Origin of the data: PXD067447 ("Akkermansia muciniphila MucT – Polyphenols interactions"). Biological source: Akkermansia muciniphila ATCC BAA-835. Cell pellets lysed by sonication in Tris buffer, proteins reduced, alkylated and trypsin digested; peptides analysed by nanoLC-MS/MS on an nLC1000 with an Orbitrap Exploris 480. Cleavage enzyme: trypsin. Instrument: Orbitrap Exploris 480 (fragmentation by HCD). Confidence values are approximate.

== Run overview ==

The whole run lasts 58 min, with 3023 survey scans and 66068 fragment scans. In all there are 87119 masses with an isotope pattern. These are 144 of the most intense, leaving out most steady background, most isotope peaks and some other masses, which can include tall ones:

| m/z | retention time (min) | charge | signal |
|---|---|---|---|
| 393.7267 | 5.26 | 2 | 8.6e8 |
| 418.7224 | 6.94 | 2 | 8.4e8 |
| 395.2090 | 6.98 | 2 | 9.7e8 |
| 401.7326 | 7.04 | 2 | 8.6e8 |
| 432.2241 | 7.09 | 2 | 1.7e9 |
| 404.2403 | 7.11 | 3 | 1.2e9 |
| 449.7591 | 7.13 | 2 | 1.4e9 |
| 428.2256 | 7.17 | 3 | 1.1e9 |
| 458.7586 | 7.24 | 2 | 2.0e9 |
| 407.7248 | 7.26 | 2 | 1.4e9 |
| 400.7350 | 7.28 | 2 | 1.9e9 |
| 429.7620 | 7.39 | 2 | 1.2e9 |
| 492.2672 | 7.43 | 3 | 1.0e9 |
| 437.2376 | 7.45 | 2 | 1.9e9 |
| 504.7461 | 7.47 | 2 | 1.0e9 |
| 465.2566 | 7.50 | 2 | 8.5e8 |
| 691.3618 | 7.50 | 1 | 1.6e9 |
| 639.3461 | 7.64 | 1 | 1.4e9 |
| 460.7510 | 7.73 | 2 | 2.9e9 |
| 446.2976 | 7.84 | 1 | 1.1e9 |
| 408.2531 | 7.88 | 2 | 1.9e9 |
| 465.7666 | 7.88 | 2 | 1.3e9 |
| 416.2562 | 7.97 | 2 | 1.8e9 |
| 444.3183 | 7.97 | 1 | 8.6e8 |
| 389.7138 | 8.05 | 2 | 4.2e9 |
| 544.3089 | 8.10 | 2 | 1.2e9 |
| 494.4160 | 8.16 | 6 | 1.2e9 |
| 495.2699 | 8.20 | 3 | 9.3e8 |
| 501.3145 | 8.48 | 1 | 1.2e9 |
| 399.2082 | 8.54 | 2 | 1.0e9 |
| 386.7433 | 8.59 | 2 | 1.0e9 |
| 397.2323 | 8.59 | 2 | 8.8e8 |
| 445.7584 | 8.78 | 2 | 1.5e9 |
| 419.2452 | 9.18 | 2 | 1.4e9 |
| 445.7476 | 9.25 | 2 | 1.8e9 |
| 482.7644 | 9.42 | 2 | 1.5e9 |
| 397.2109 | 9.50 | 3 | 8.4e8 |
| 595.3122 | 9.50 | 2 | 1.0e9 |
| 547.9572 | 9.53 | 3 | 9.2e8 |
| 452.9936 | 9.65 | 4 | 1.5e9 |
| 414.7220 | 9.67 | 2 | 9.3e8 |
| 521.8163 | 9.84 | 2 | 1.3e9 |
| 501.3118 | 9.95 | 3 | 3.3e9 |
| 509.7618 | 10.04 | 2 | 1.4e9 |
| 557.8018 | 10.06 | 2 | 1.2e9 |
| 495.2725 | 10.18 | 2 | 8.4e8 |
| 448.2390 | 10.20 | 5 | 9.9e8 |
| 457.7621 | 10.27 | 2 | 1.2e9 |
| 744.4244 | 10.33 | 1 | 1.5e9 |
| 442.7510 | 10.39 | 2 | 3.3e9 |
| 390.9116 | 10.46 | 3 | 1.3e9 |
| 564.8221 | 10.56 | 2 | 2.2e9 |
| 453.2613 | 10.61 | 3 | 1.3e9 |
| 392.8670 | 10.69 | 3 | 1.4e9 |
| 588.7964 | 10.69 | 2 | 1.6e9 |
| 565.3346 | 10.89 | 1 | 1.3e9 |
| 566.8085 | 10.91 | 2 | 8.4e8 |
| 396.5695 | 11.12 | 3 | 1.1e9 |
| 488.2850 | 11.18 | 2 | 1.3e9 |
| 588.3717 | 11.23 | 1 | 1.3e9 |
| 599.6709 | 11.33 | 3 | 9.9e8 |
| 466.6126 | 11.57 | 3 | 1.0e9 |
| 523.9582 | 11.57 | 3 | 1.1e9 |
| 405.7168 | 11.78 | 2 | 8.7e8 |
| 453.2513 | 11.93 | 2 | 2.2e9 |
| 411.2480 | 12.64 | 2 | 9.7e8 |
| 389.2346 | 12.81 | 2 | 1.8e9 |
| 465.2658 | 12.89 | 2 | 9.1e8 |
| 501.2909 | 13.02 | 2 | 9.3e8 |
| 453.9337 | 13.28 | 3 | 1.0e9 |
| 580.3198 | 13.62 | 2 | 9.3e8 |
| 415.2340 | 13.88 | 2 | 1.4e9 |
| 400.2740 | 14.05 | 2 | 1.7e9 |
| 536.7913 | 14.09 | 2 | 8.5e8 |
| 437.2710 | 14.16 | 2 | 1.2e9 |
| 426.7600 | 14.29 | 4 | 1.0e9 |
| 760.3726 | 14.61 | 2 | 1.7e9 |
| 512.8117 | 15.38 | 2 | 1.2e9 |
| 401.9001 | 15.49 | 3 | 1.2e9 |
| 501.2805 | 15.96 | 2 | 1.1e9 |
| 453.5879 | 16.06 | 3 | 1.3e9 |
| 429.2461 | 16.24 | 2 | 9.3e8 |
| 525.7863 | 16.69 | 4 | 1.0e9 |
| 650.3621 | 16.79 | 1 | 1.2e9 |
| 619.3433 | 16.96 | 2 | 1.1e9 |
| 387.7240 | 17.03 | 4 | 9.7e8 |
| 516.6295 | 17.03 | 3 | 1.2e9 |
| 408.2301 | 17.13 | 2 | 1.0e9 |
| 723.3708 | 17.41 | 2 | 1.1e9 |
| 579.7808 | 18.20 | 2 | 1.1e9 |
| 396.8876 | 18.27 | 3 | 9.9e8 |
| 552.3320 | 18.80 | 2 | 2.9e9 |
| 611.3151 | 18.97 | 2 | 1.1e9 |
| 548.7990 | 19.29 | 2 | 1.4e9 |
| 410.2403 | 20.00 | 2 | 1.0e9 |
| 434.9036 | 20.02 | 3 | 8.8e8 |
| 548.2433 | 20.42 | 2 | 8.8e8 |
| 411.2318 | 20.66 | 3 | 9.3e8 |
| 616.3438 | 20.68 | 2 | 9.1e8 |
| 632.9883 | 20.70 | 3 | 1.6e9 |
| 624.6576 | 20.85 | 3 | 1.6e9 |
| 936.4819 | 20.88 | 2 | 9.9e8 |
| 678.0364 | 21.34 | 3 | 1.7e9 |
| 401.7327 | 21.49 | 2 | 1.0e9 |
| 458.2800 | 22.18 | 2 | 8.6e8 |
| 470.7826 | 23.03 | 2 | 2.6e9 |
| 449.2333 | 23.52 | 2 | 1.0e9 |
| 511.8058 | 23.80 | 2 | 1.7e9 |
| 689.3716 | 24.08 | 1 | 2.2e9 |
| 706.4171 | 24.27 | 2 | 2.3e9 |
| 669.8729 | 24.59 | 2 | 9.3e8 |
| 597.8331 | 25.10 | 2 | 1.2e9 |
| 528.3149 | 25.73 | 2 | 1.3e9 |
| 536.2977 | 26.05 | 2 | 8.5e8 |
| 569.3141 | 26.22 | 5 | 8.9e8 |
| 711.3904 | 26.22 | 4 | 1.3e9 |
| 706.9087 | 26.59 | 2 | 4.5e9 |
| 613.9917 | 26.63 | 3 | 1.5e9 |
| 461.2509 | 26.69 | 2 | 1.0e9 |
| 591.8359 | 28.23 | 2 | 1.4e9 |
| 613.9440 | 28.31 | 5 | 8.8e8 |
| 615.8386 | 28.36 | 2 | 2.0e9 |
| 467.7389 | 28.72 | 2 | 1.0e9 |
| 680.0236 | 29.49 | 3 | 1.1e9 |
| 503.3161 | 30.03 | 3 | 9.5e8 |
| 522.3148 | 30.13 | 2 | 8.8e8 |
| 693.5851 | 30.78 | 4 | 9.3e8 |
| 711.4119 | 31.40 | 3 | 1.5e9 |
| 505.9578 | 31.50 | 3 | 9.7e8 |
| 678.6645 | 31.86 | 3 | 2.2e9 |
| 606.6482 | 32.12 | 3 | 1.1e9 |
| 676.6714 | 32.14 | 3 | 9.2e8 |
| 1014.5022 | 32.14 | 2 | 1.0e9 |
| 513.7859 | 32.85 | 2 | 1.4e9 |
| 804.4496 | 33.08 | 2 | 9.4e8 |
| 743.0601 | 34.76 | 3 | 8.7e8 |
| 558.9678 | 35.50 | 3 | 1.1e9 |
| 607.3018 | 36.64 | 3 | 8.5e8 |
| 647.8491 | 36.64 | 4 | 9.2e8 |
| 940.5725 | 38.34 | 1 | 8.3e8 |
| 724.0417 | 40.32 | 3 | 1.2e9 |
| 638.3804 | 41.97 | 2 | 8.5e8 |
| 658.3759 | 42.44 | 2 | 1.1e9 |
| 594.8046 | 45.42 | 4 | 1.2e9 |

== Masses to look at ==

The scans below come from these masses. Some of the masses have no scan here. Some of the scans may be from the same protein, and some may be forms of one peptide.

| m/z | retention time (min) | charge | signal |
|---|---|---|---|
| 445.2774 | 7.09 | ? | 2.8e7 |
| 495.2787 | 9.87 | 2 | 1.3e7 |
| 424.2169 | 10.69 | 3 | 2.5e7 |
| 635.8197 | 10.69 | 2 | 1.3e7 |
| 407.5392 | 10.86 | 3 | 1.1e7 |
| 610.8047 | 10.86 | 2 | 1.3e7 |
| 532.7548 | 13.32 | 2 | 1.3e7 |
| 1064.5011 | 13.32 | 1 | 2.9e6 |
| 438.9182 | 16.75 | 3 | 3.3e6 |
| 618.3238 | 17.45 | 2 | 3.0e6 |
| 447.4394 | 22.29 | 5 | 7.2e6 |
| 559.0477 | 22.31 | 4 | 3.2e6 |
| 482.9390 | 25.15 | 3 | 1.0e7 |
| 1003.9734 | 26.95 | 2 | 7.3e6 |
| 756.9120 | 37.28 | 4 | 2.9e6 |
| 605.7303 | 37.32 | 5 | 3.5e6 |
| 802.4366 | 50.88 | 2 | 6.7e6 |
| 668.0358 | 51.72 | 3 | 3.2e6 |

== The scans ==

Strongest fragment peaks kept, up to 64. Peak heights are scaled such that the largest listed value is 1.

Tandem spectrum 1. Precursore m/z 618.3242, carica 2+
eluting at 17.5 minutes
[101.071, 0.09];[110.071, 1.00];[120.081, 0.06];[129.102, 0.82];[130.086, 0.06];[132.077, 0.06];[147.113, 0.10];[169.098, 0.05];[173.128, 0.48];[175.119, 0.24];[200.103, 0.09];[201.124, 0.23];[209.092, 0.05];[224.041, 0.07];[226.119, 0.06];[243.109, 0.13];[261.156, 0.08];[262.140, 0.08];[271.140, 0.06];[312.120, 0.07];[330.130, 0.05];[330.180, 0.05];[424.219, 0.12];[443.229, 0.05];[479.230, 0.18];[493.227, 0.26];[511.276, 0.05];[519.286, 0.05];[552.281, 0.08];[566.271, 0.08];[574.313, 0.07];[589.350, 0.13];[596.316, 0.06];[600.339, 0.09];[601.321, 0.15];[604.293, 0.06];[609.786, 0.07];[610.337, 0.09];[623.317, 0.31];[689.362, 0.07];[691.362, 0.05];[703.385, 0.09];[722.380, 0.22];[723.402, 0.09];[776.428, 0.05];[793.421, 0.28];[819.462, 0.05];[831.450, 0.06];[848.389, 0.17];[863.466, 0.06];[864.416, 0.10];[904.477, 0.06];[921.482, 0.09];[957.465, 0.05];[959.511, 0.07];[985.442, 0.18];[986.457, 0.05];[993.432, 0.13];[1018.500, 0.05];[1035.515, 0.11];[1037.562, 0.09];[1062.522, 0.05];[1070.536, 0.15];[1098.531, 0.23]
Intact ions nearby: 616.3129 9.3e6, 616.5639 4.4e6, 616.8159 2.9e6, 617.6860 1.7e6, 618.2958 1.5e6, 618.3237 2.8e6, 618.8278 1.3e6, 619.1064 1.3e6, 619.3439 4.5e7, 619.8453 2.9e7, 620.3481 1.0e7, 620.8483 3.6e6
Fragment assignments: y1 +K (147.113), y2 +N (261.156), y3 +Y (424.219), y4 +Q (552.281), y5 +A (623.317), y6 +V (722.380), y7 +A (793.421), y8 +Q (921.482), y9 +N (1035.515), b2 +SL (201.124), b4 +NQ (443.229), y1-H2O (129.102), y1-NH3 (130.086), y9-NH3 (1018.500), a2 (173.128), imm(Q) (101.071)
Suggested sequence: SLNQAVAQYNK
Posterior probability: 0.99

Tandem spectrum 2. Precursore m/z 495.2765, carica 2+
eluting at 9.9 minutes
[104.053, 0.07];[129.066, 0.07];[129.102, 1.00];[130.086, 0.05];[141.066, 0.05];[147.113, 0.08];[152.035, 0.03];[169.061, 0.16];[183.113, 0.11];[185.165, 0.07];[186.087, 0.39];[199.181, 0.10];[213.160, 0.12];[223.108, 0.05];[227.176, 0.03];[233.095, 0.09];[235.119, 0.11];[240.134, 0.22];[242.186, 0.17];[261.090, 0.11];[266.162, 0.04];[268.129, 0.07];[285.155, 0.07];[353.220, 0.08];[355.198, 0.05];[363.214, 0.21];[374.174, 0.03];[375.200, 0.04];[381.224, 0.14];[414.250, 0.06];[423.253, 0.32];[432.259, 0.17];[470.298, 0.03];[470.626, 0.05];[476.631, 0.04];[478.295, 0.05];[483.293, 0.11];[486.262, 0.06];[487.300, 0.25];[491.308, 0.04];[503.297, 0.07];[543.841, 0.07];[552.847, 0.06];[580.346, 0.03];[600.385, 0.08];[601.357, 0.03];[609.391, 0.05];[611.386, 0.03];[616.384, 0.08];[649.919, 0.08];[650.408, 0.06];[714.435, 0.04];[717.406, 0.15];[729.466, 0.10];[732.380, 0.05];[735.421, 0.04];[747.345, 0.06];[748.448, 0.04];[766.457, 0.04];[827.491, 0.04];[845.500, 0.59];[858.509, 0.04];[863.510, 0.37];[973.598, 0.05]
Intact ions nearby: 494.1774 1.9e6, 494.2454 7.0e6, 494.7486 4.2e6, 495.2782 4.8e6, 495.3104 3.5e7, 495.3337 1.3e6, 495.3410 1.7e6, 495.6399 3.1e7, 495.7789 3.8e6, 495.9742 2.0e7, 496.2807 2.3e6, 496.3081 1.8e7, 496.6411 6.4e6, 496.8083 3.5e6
Fragment assignments: y1 +K (147.113), y3 +NN (375.200), y4 +K (503.297), y5 +I (616.384), y6 +I (729.466), y7 +E (858.509), b2 +ME (261.090), b3 +I (374.174), y1-H2O (129.102), y1-NH3 (130.086), a2 (233.095), imm(M) (104.053)
Suggested sequence: MEIIKNNK
Posterior probability: 0.90

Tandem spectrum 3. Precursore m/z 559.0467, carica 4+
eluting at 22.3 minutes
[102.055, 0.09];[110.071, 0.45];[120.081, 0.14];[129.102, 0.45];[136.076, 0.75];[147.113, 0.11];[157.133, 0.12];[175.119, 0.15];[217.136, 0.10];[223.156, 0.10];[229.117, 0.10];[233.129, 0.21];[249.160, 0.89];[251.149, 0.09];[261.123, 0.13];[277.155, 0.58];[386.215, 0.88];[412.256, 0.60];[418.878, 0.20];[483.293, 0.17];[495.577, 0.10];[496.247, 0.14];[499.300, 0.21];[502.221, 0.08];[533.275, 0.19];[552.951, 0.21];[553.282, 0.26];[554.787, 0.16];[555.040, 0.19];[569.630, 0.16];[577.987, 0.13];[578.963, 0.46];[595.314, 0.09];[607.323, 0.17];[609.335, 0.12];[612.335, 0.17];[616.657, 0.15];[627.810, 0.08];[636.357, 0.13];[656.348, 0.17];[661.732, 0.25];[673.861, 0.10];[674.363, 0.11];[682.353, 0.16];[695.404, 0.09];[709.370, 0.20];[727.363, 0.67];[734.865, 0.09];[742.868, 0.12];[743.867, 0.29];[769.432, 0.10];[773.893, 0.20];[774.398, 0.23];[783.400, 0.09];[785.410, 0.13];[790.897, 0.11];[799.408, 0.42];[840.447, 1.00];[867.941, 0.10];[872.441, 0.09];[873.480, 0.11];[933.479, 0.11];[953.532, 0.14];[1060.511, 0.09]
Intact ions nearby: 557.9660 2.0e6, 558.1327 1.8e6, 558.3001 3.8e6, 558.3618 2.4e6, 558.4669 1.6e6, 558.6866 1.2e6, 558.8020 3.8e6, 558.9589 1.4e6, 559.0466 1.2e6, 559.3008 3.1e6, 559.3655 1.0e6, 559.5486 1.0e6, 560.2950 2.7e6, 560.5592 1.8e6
Fragment assignments: y1 +R (175.119), y4 +PGG (386.215), y5 +L (499.300), y6 +H (636.357), y12(2+) (674.363), y15(3+) +ERV (577.987), b4 (502.221), b10(2+) (627.810), b10(3+) (418.878), b12(2+) +MV (742.868), b12(3+) (495.577), b13(2+) +I (799.408), b13(3+) (533.275), b14(2+) +H (867.941), b14(3+) (578.963), b15(3+) +L (616.657), b13-NH3(2+) (790.897), precursor-NH3(4+) (554.787), imm(E) (102.055), imm(H) (110.071), precursor-NH3(4+) iso1 (555.040)
Suggested sequence: SREEERVRPDMVIHLPGGR
Posterior probability: 0.90
Likely co-fragmented peptide: YLIDEAPPAK (2+, m/z 558.80): y1 (147.113), b2 (277.155), y4 (412.256), y5 (483.293), y6 (612.335), y7 (727.363), y8 (840.447), y9 (953.532)

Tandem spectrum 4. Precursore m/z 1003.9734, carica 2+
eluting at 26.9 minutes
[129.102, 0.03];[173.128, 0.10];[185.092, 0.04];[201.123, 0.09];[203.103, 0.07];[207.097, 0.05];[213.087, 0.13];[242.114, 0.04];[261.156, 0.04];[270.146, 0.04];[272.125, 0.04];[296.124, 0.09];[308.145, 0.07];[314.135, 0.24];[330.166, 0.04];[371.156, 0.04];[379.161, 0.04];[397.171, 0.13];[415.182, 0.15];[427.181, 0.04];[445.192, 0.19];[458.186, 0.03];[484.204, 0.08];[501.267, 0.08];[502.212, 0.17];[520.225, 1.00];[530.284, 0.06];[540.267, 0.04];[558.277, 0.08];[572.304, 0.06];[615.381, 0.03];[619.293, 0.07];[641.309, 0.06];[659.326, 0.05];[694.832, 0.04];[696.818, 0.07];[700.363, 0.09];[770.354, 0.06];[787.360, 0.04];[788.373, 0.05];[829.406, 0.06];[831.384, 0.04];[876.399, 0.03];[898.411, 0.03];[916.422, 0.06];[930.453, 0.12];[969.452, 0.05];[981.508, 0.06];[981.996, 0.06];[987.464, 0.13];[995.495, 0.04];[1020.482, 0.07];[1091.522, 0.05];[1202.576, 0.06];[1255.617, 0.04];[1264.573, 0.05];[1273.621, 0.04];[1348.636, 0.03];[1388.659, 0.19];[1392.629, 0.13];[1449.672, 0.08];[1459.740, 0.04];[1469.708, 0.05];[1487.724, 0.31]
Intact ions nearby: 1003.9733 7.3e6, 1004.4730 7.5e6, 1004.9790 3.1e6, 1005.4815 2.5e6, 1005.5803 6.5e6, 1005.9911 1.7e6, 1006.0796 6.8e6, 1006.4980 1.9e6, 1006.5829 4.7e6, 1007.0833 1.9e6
Fragment assignments: y2 +TS (207.097), y3 +T (308.145), y5 +PD (520.225), y6 +V (619.293), y10 (1020.482), y11 +A (1091.522), y13 +EQ (1348.636), y14 +T (1449.672), b2 +SL (201.123), b3 +E (330.166), b4 +D (445.192), b5 +I (558.277), b6 +T (659.326), b7 +E (788.373), b8 +Q (916.422), b9 +A (987.464), b11 +KS (1202.576), b12 +A (1273.621), b13 +D (1388.659), b13(2+) (694.832), b14 +V (1487.724), y5-H2O (502.212), b4-H2O (427.181), b5-H2O (540.267), b6-H2O (641.309), b7-H2O (770.354), b8-H2O (898.411), b9-H2O (969.452), b12-H2O (1255.617), b14-H2O (1469.708), a2 (173.128), a5 (530.284), internal PD-CO (185.092), internal TT (203.103), internal PD (213.087), internal PDT-H2O (296.124), internal PDT (314.135), internal PDTT (415.182)
Suggested sequence: SLEDITEQAKSADVPDTTS
Posterior probability: 0.99

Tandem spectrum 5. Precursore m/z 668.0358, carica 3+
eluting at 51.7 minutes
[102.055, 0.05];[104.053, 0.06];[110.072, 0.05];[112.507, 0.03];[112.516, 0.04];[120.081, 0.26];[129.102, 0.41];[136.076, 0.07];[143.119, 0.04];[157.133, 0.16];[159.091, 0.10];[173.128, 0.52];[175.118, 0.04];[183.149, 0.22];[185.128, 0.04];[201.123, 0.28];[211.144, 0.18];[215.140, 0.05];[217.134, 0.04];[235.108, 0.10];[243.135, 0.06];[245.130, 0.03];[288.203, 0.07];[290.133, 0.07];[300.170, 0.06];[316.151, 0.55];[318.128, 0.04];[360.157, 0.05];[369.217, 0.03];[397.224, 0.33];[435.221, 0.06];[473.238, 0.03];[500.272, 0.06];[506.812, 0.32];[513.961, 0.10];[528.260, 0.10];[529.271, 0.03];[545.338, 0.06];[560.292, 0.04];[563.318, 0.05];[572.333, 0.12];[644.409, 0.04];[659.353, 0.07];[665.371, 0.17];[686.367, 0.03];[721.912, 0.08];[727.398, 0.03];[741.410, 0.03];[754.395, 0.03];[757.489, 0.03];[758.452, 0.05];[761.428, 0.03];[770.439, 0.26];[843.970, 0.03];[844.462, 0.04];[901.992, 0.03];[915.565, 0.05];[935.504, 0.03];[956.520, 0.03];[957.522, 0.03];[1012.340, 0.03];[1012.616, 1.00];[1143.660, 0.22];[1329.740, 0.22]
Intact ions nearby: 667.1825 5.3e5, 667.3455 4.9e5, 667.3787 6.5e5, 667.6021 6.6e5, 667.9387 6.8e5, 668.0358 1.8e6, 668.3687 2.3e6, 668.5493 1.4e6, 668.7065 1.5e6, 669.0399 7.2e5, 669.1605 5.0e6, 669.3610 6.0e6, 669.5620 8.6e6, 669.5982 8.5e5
Fragment assignments: y1 +R (175.118), y2 +L (288.203), y4 +KE (545.338), y5 +V (644.409), y6 +L (757.489), y8 +SA (915.565), y9 +P (1012.616), y9(2+) (506.812), y10 +M (1143.660), y10(2+) (572.333), y11 +W (1329.740), y11(2+) (665.371), y12(2+) +I (721.912), y13(2+) +P (770.439), y14(2+) +F (843.970), b2 +SL (201.123), b3 +D (316.151), y13-H2O(2+) (761.428), a2 (173.128), internal AL-CO (157.133), internal PI-CO (183.149), internal AL (185.128), internal PI (211.144), internal EL-CO (215.140), internal FP-CO (217.134), internal EL (243.135), internal FP (245.130), internal WM-CO (290.133), internal IW (300.170), internal WM (318.128), internal DFP (360.157), internal PIW (397.224), internal LDFP (473.238), imm(E) (102.055), imm(M) (104.053), imm(F) (120.081), imm(W) (159.091)
Suggested sequence: SLDFPIWMPSALVKELR
Posterior probability: 0.99

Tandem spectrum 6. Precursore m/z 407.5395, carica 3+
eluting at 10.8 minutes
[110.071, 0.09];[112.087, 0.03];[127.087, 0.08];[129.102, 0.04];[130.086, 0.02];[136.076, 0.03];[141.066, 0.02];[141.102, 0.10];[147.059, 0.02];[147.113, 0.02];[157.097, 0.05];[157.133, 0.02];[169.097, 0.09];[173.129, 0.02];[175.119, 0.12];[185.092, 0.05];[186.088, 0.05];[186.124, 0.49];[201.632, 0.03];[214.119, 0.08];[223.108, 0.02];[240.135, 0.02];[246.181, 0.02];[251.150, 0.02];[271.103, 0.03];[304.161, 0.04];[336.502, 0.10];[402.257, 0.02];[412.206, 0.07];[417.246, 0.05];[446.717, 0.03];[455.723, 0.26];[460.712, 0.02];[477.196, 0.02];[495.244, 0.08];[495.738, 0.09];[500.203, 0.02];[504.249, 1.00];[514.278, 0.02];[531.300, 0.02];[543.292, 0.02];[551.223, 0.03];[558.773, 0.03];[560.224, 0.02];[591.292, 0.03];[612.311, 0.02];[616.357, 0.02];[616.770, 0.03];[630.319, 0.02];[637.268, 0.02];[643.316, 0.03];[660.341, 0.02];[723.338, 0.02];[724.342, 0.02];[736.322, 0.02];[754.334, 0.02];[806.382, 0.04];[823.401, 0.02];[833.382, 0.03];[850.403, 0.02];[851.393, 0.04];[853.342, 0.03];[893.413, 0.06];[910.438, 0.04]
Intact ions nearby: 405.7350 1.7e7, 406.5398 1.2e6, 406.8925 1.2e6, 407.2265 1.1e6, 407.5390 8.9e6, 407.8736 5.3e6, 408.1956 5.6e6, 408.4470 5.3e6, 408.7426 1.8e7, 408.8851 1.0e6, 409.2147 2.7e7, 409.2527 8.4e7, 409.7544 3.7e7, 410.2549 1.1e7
Fragment assignments: y1 +R (175.119), y3 +AR (402.257), y3(2+) (201.632), y4 +E (531.300), y5 +E (660.341), y6 +Y (823.401), y6(2+) (412.206), y7 +S (910.438), y7(2+) (455.723), y8(2+) +P (504.249), y8(3+) (336.502), b2 +NV (214.119), y4-NH3 (514.278), y5-NH3 (643.316), y6-NH3 (806.382), y7-NH3 (893.413), y7-H2O(2+) (446.717), y8-H2O(2+) (495.244), y8-NH3(2+) (495.738), a2 (186.124), internal PS-CO (157.097), internal PS (185.092), internal PSYE (477.196), imm(R-NH3) (112.087), imm(Y) (136.076)
Suggested sequence: NVPSYEEARR
Posterior probability: 0.99

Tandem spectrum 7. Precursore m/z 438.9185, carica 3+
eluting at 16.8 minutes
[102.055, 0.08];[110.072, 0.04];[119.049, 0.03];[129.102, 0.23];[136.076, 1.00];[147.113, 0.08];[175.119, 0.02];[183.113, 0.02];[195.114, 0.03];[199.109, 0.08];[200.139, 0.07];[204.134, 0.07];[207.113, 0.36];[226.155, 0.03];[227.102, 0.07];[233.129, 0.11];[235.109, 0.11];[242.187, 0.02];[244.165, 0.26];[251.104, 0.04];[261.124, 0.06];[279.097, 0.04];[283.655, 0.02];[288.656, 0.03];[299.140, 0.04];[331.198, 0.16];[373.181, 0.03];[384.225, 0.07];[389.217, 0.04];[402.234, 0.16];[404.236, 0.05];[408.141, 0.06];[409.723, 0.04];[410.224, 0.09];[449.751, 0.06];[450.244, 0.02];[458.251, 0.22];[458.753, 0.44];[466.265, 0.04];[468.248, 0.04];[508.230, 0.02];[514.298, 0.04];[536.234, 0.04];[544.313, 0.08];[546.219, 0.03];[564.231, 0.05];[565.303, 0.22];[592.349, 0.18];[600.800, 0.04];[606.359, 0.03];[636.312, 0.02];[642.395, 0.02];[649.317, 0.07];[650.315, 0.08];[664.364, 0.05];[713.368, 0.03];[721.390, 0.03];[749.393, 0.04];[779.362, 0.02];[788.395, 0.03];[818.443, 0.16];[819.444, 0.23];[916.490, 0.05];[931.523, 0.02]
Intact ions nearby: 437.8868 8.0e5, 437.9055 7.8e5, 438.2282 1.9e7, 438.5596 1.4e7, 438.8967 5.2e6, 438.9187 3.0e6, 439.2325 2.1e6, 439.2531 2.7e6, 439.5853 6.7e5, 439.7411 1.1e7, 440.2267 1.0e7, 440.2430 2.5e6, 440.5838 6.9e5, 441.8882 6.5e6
Fragment assignments: y1 +R (175.119), y4 +ELP (514.298), y5 +K (642.395), y8 +TST (931.523), y8(2+) (466.265), y10(2+) +GV (544.313), b4 (384.225), b5-NH3 (468.248), a2 (200.139), imm(E) (102.055)
Suggested sequence: NLGVTSTKELPR
Posterior probability: 0.90

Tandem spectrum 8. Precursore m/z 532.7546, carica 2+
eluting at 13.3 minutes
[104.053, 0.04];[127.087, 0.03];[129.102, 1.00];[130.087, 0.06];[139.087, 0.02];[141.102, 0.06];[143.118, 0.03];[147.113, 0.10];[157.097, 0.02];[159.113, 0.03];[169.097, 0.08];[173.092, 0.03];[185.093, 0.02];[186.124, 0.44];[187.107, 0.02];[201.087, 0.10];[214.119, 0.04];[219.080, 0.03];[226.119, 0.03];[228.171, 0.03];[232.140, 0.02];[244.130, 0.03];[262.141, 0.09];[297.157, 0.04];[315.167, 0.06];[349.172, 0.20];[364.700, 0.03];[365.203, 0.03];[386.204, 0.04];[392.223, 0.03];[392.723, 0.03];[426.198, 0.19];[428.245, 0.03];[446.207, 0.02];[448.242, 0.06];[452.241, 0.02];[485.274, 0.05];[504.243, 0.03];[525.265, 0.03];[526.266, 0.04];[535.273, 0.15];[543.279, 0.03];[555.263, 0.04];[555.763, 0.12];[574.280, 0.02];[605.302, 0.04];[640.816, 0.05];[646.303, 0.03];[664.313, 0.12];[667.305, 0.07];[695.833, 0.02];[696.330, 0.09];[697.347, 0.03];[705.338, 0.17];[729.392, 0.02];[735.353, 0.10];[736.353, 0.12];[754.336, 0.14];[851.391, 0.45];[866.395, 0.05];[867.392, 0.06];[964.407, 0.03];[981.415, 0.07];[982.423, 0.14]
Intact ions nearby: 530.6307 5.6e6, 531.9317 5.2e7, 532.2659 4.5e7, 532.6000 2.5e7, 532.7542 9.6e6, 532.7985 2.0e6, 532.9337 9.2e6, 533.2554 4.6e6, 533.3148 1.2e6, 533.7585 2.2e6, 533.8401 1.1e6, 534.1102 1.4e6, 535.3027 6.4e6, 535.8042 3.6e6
Relative to scan 6, this peptide measures about 156.10 Da lighter. The peaks in common include that scan's b2. Shifted by that mass, divided by the ion's charge: scan 6's y5 to 504.243 (y4 here), y6 to 667.305 (y5 here), y7 to 754.336 (y6 here), y8(2+) to 426.198 (y7(2+) here).
Fragment assignments: y4 (504.243), y5 +Y (667.305), y6 +S (754.336), y7 +P (851.391), y7(2+) (426.198), b2 +NV (214.119), a2 (186.124)
Suggested sequence: NVPSYEEAR
Posterior probability: 0.99
Likely co-fragmented peptide: GKEAVKDMAESVSDK (3+, m/z 531.93): y1 (147.113), y2 (262.141), b3 (315.167), y3 (349.172), b4 (386.204), y4 (448.242), b5 (485.274), y5 (535.273), y6 (664.313), y7 (735.353), y8 (866.395), y9 (981.415)

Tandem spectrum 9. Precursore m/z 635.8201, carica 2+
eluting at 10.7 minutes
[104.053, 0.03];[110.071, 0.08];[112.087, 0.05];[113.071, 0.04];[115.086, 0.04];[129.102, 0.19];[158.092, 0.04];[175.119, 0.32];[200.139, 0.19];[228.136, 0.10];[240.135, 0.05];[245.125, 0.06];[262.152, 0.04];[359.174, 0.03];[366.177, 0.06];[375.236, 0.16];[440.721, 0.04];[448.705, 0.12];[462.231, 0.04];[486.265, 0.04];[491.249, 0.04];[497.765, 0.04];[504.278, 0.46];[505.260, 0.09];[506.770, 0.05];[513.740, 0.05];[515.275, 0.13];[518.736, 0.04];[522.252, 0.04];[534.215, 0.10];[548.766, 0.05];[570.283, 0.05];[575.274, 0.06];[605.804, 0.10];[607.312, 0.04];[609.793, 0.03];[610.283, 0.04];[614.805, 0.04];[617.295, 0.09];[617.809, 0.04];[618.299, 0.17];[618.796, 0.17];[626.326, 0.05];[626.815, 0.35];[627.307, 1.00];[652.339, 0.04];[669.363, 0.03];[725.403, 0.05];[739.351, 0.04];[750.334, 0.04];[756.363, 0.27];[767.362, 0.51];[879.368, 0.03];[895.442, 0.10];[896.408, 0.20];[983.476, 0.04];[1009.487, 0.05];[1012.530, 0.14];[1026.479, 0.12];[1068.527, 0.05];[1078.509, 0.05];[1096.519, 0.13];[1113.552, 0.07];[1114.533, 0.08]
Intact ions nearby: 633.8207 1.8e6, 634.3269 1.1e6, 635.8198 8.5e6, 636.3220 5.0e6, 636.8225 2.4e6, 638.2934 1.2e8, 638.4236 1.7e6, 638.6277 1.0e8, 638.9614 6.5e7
Fragment assignments: y1 +R (175.119), y2 +S (262.152), y3 +L (375.236), y4 +E (504.278), y6 +HD (756.363), y8(2+) +MR (522.252), b2 +NL (228.136), b3 +M (359.174), b4 +R (515.275), b5 +H (652.339), b6 +D (767.362), b7 +E (896.408), b7(2+) (448.705), b8 +L (1009.487), b9 +S (1096.519), b9(2+) (548.766), y1-NH3 (158.092), y2-NH3 (245.125), y4-H2O (486.265), y7-NH3 (895.442), y8-NH3 (1026.479), y8-NH3(2+) (513.740), y9-NH3(2+) (570.283), b6-NH3 (750.334), b7-NH3 (879.368), b9-H2O (1078.509), a2 (200.139), a9 (1068.527), precursor-H2O(2+) (626.815), precursor-NH3(2+) (627.307), imm(M) (104.053), imm(H) (110.071), imm(R-NH3) (112.087)
Suggested sequence: NLMRHDELSR
Posterior probability: 0.99

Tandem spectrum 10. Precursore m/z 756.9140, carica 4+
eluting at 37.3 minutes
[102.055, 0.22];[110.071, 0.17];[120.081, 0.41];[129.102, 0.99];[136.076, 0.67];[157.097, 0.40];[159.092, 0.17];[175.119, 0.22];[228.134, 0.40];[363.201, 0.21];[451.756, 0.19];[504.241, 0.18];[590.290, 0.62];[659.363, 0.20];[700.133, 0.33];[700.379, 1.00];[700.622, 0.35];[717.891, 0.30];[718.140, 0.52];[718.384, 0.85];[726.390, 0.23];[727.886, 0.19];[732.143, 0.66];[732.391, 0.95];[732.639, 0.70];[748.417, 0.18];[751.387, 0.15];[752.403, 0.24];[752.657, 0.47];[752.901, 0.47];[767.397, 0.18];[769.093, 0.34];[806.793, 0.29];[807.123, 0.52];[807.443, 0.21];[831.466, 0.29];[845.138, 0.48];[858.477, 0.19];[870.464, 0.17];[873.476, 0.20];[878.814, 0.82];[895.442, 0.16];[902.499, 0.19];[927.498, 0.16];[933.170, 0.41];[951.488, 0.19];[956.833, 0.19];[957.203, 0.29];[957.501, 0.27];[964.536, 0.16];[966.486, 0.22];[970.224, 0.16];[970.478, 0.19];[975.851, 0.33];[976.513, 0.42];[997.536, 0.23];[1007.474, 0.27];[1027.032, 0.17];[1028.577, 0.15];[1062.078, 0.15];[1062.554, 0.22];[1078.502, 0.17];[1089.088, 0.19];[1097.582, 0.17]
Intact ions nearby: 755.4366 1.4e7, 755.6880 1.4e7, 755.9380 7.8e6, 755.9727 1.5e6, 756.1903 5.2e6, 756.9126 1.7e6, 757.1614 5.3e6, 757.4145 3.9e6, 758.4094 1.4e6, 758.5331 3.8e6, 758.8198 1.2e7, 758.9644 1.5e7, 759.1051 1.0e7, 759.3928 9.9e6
Fragment assignments: y1 +R (175.119), y5 (590.290), y6 +K (718.384), y7 +L (831.466), y8 +A (902.499), y8(2+) (451.756), y19(2+) (1089.088), y19(3+) (726.390), y20(3+) +K (769.093), y21(3+) +L (806.793), y22(3+) +D (845.138), y23(3+) +T (878.814), y24(3+) +Y (933.170), y25(3+) +A (956.833), y25(4+) (717.891), y26(3+) +G (975.851), y26(4+) (732.143), b2 +VG (157.097), b3 +A (228.134), b18(2+) (997.536), b19(2+) +E (1062.078), b20(2+) +A (1097.582), y6-H2O (700.379), a2 (129.102), precursor-H2O(4+) (752.403), precursor-NH3(4+) (752.657), imm(E) (102.055), imm(Y) (136.076), y25(4+) iso1 (718.140), y26(4+) iso1 (732.391), y26(4+) iso2 (732.639), precursor-NH3(4+) iso1 (752.901), y21(3+) iso1 (807.123)
Suggested sequence: VGAYTDLKTQIRYILSGNEALKNETAR
Posterior probability: 0.90

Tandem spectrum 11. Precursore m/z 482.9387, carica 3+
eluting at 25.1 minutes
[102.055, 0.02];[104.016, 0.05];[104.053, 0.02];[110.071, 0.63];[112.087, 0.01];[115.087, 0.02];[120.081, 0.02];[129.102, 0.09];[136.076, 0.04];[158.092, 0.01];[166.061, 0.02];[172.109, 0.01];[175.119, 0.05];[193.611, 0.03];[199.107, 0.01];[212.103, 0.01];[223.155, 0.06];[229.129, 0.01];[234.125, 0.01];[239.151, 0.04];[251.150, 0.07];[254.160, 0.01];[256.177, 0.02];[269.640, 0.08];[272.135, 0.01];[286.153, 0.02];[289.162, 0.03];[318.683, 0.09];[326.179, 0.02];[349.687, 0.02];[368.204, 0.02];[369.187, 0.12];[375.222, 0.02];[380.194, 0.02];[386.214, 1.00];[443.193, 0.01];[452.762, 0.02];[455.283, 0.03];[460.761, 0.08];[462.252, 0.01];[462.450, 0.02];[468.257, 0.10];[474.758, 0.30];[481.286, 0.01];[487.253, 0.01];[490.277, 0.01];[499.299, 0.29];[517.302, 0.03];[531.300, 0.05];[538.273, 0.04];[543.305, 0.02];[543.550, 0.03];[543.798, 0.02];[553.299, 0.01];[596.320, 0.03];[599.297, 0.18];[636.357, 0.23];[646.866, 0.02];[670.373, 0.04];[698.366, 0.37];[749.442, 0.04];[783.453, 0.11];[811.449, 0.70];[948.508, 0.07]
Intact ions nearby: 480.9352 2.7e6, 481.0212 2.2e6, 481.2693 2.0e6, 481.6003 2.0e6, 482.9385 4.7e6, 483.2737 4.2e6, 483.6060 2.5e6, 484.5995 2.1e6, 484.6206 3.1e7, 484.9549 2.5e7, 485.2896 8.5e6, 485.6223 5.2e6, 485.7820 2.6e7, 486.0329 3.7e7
Against scan 3, this peptide measures about 786.36 Da lighter. Recurring here: that scan's y1, y4, y5 and y6. Shifted by that mass, divided by the ion's charge: that scan's b12(2+) to 349.687 (b6(2+) here), b14(2+) to 474.758 (b8(2+) here).
Fragment assignments: y1 +R (175.119), y3 +GG (289.162), y4 +P (386.214), y4(2+) (193.611), y5 +L (499.299), y6 +H (636.357), y6(2+) (318.683), y7 +I (749.442), y7(2+) (375.222), y9(2+) +MV (490.277), y11(2+) +PD (596.320), b2 +VR (256.177), b4 +PD (468.257), b5 +M (599.297), b6 +V (698.366), b6(2+) (349.687), b7 +I (811.449), b8 +H (948.508), b8(2+) (474.758), b9(2+) +L (531.300), y1-NH3 (158.092), y3-NH3 (272.135), y4-H2O (368.204), y4-NH3 (369.187), b2-NH3 (239.151), b2-NH3(2+) (120.081), a6 (670.373), a7 (783.453), internal PGG (212.103), internal IH-CO (223.155), internal IH (251.150), internal RP (254.160), internal PDMV (443.193), imm(M) (104.053), imm(H) (110.071), imm(R-NH3) (112.087)
Suggested sequence: VRPDMVIHLPGGR
Posterior probability: 0.99

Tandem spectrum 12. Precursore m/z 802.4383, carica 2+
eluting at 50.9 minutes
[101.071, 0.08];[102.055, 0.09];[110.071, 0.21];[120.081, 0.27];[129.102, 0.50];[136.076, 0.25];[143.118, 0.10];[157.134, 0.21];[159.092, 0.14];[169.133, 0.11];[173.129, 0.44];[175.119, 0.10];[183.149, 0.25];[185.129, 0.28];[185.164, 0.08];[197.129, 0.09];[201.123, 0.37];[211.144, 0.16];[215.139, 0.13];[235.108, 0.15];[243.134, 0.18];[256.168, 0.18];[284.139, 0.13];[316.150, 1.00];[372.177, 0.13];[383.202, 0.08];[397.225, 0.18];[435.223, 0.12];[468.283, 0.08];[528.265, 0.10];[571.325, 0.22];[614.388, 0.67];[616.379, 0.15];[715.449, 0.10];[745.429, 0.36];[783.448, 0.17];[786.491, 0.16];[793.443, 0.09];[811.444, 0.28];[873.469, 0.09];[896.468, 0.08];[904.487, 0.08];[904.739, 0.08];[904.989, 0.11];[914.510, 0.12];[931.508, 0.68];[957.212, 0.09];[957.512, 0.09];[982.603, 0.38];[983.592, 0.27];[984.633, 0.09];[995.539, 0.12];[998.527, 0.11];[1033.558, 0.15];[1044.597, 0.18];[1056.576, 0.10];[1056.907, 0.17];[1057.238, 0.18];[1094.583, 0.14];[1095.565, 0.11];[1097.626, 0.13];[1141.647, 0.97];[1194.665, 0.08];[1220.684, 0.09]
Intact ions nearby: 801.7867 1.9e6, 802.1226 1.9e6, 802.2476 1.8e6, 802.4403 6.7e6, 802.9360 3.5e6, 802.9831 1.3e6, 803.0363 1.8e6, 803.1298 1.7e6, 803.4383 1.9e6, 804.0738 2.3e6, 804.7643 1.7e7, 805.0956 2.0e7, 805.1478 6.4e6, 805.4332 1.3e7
Relative to scan 5, the neutral mass is about 398.22 Da lighter. Shared peaks include that scan's b2 and b3. Moved by the same mass, divided by the ion's charge: that scan's y9 to 614.388 (y6 here), y10 to 745.429 (y7 here), y11 to 931.508 (y8 here), y13(2+) to 571.325 (y10(2+) here).
Fragment assignments: y6 (614.388), y7 +M (745.429), y8 +W (931.508), y9 +I (1044.597), y10 +P (1141.647), y10(2+) (571.325), b2 +SL (201.123), b3 +D (316.150), y1-H2O (129.102), a2 (173.129), internal AL-CO (157.134), internal PI-CO (183.149), internal AL (185.129), internal PI (211.144), internal PIW (397.225), internal PSALV (468.283), internal PIWM (528.265), imm(F) (120.081), imm(W) (159.092)
Suggested sequence: SLDFPIWMPSALVK
Posterior probability: 0.90

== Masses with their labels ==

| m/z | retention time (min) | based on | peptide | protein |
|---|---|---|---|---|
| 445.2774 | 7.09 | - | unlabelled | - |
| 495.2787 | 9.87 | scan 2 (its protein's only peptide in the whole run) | MEIIKNNK | Cupin 2 conserved barrel domain protein (B2UQD1) (rests on one peptide) |
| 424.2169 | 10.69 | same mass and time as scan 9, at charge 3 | NLMRHDELSR | Uncharacterized protein (B2UR12) |
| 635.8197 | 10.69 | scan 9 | NLMRHDELSR | Uncharacterized protein (B2UR12) |
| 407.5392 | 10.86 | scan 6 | NVPSYEEARR | Uncharacterized protein (B2UR12) |
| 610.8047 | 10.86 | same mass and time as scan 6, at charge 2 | NVPSYEEARR | Uncharacterized protein (B2UR12) |
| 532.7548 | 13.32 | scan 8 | NVPSYEEAR | Uncharacterized protein (B2UR12) |
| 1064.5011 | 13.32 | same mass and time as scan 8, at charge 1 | NVPSYEEAR | Uncharacterized protein (B2UR12) |
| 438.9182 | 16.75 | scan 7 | NLGVTSTKELPR | DNA recombination protein RmuC (B2ULX8) |
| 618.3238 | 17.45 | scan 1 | SLNQAVAQYNK | DNA recombination protein RmuC (B2ULX8) |
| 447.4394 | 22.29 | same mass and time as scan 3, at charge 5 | SREEERVRPDMVIHLPGGR | DNA recombination protein RmuC (B2ULX8) |
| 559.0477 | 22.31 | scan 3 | SREEERVRPDMVIHLPGGR | DNA recombination protein RmuC (B2ULX8) |
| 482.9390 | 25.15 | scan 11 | VRPDMVIHLPGGR | DNA recombination protein RmuC (B2ULX8) |
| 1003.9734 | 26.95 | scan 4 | SLEDITEQAKSADVPDTTS | DNA recombination protein RmuC (B2ULX8) |
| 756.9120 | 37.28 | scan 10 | VGAYTDLKTQIRYILSGNEALKNETAR | DNA recombination protein RmuC (B2ULX8) |
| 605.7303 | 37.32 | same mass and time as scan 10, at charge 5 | VGAYTDLKTQIRYILSGNEALKNETAR | DNA recombination protein RmuC (B2ULX8) |
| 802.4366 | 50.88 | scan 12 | SLDFPIWMPSALVK | ABC transporter permease (B2URA7) |
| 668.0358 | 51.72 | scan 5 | SLDFPIWMPSALVKELR | ABC transporter permease (B2URA7) |

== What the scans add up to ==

- Scans 1, 3, 4, 7, 10 and 11: 6 peptides of DNA recombination protein RmuC (Amuc_0178, B2ULX8). These scans cover residues 131-157, 198-216, 359-369 and 387-417 of its 417 residues.
- Scans 5 and 12: 2 peptides of ABC transporter permease (Amuc_1167, B2URA7). These scans cover residues 6-22 of its 482 residues.
- Scans 6, 8 and 9: 3 peptides of Uncharacterized protein (Amuc_1071, B2UR12). These scans cover residues 147-156 and 162-171 of its 327 residues.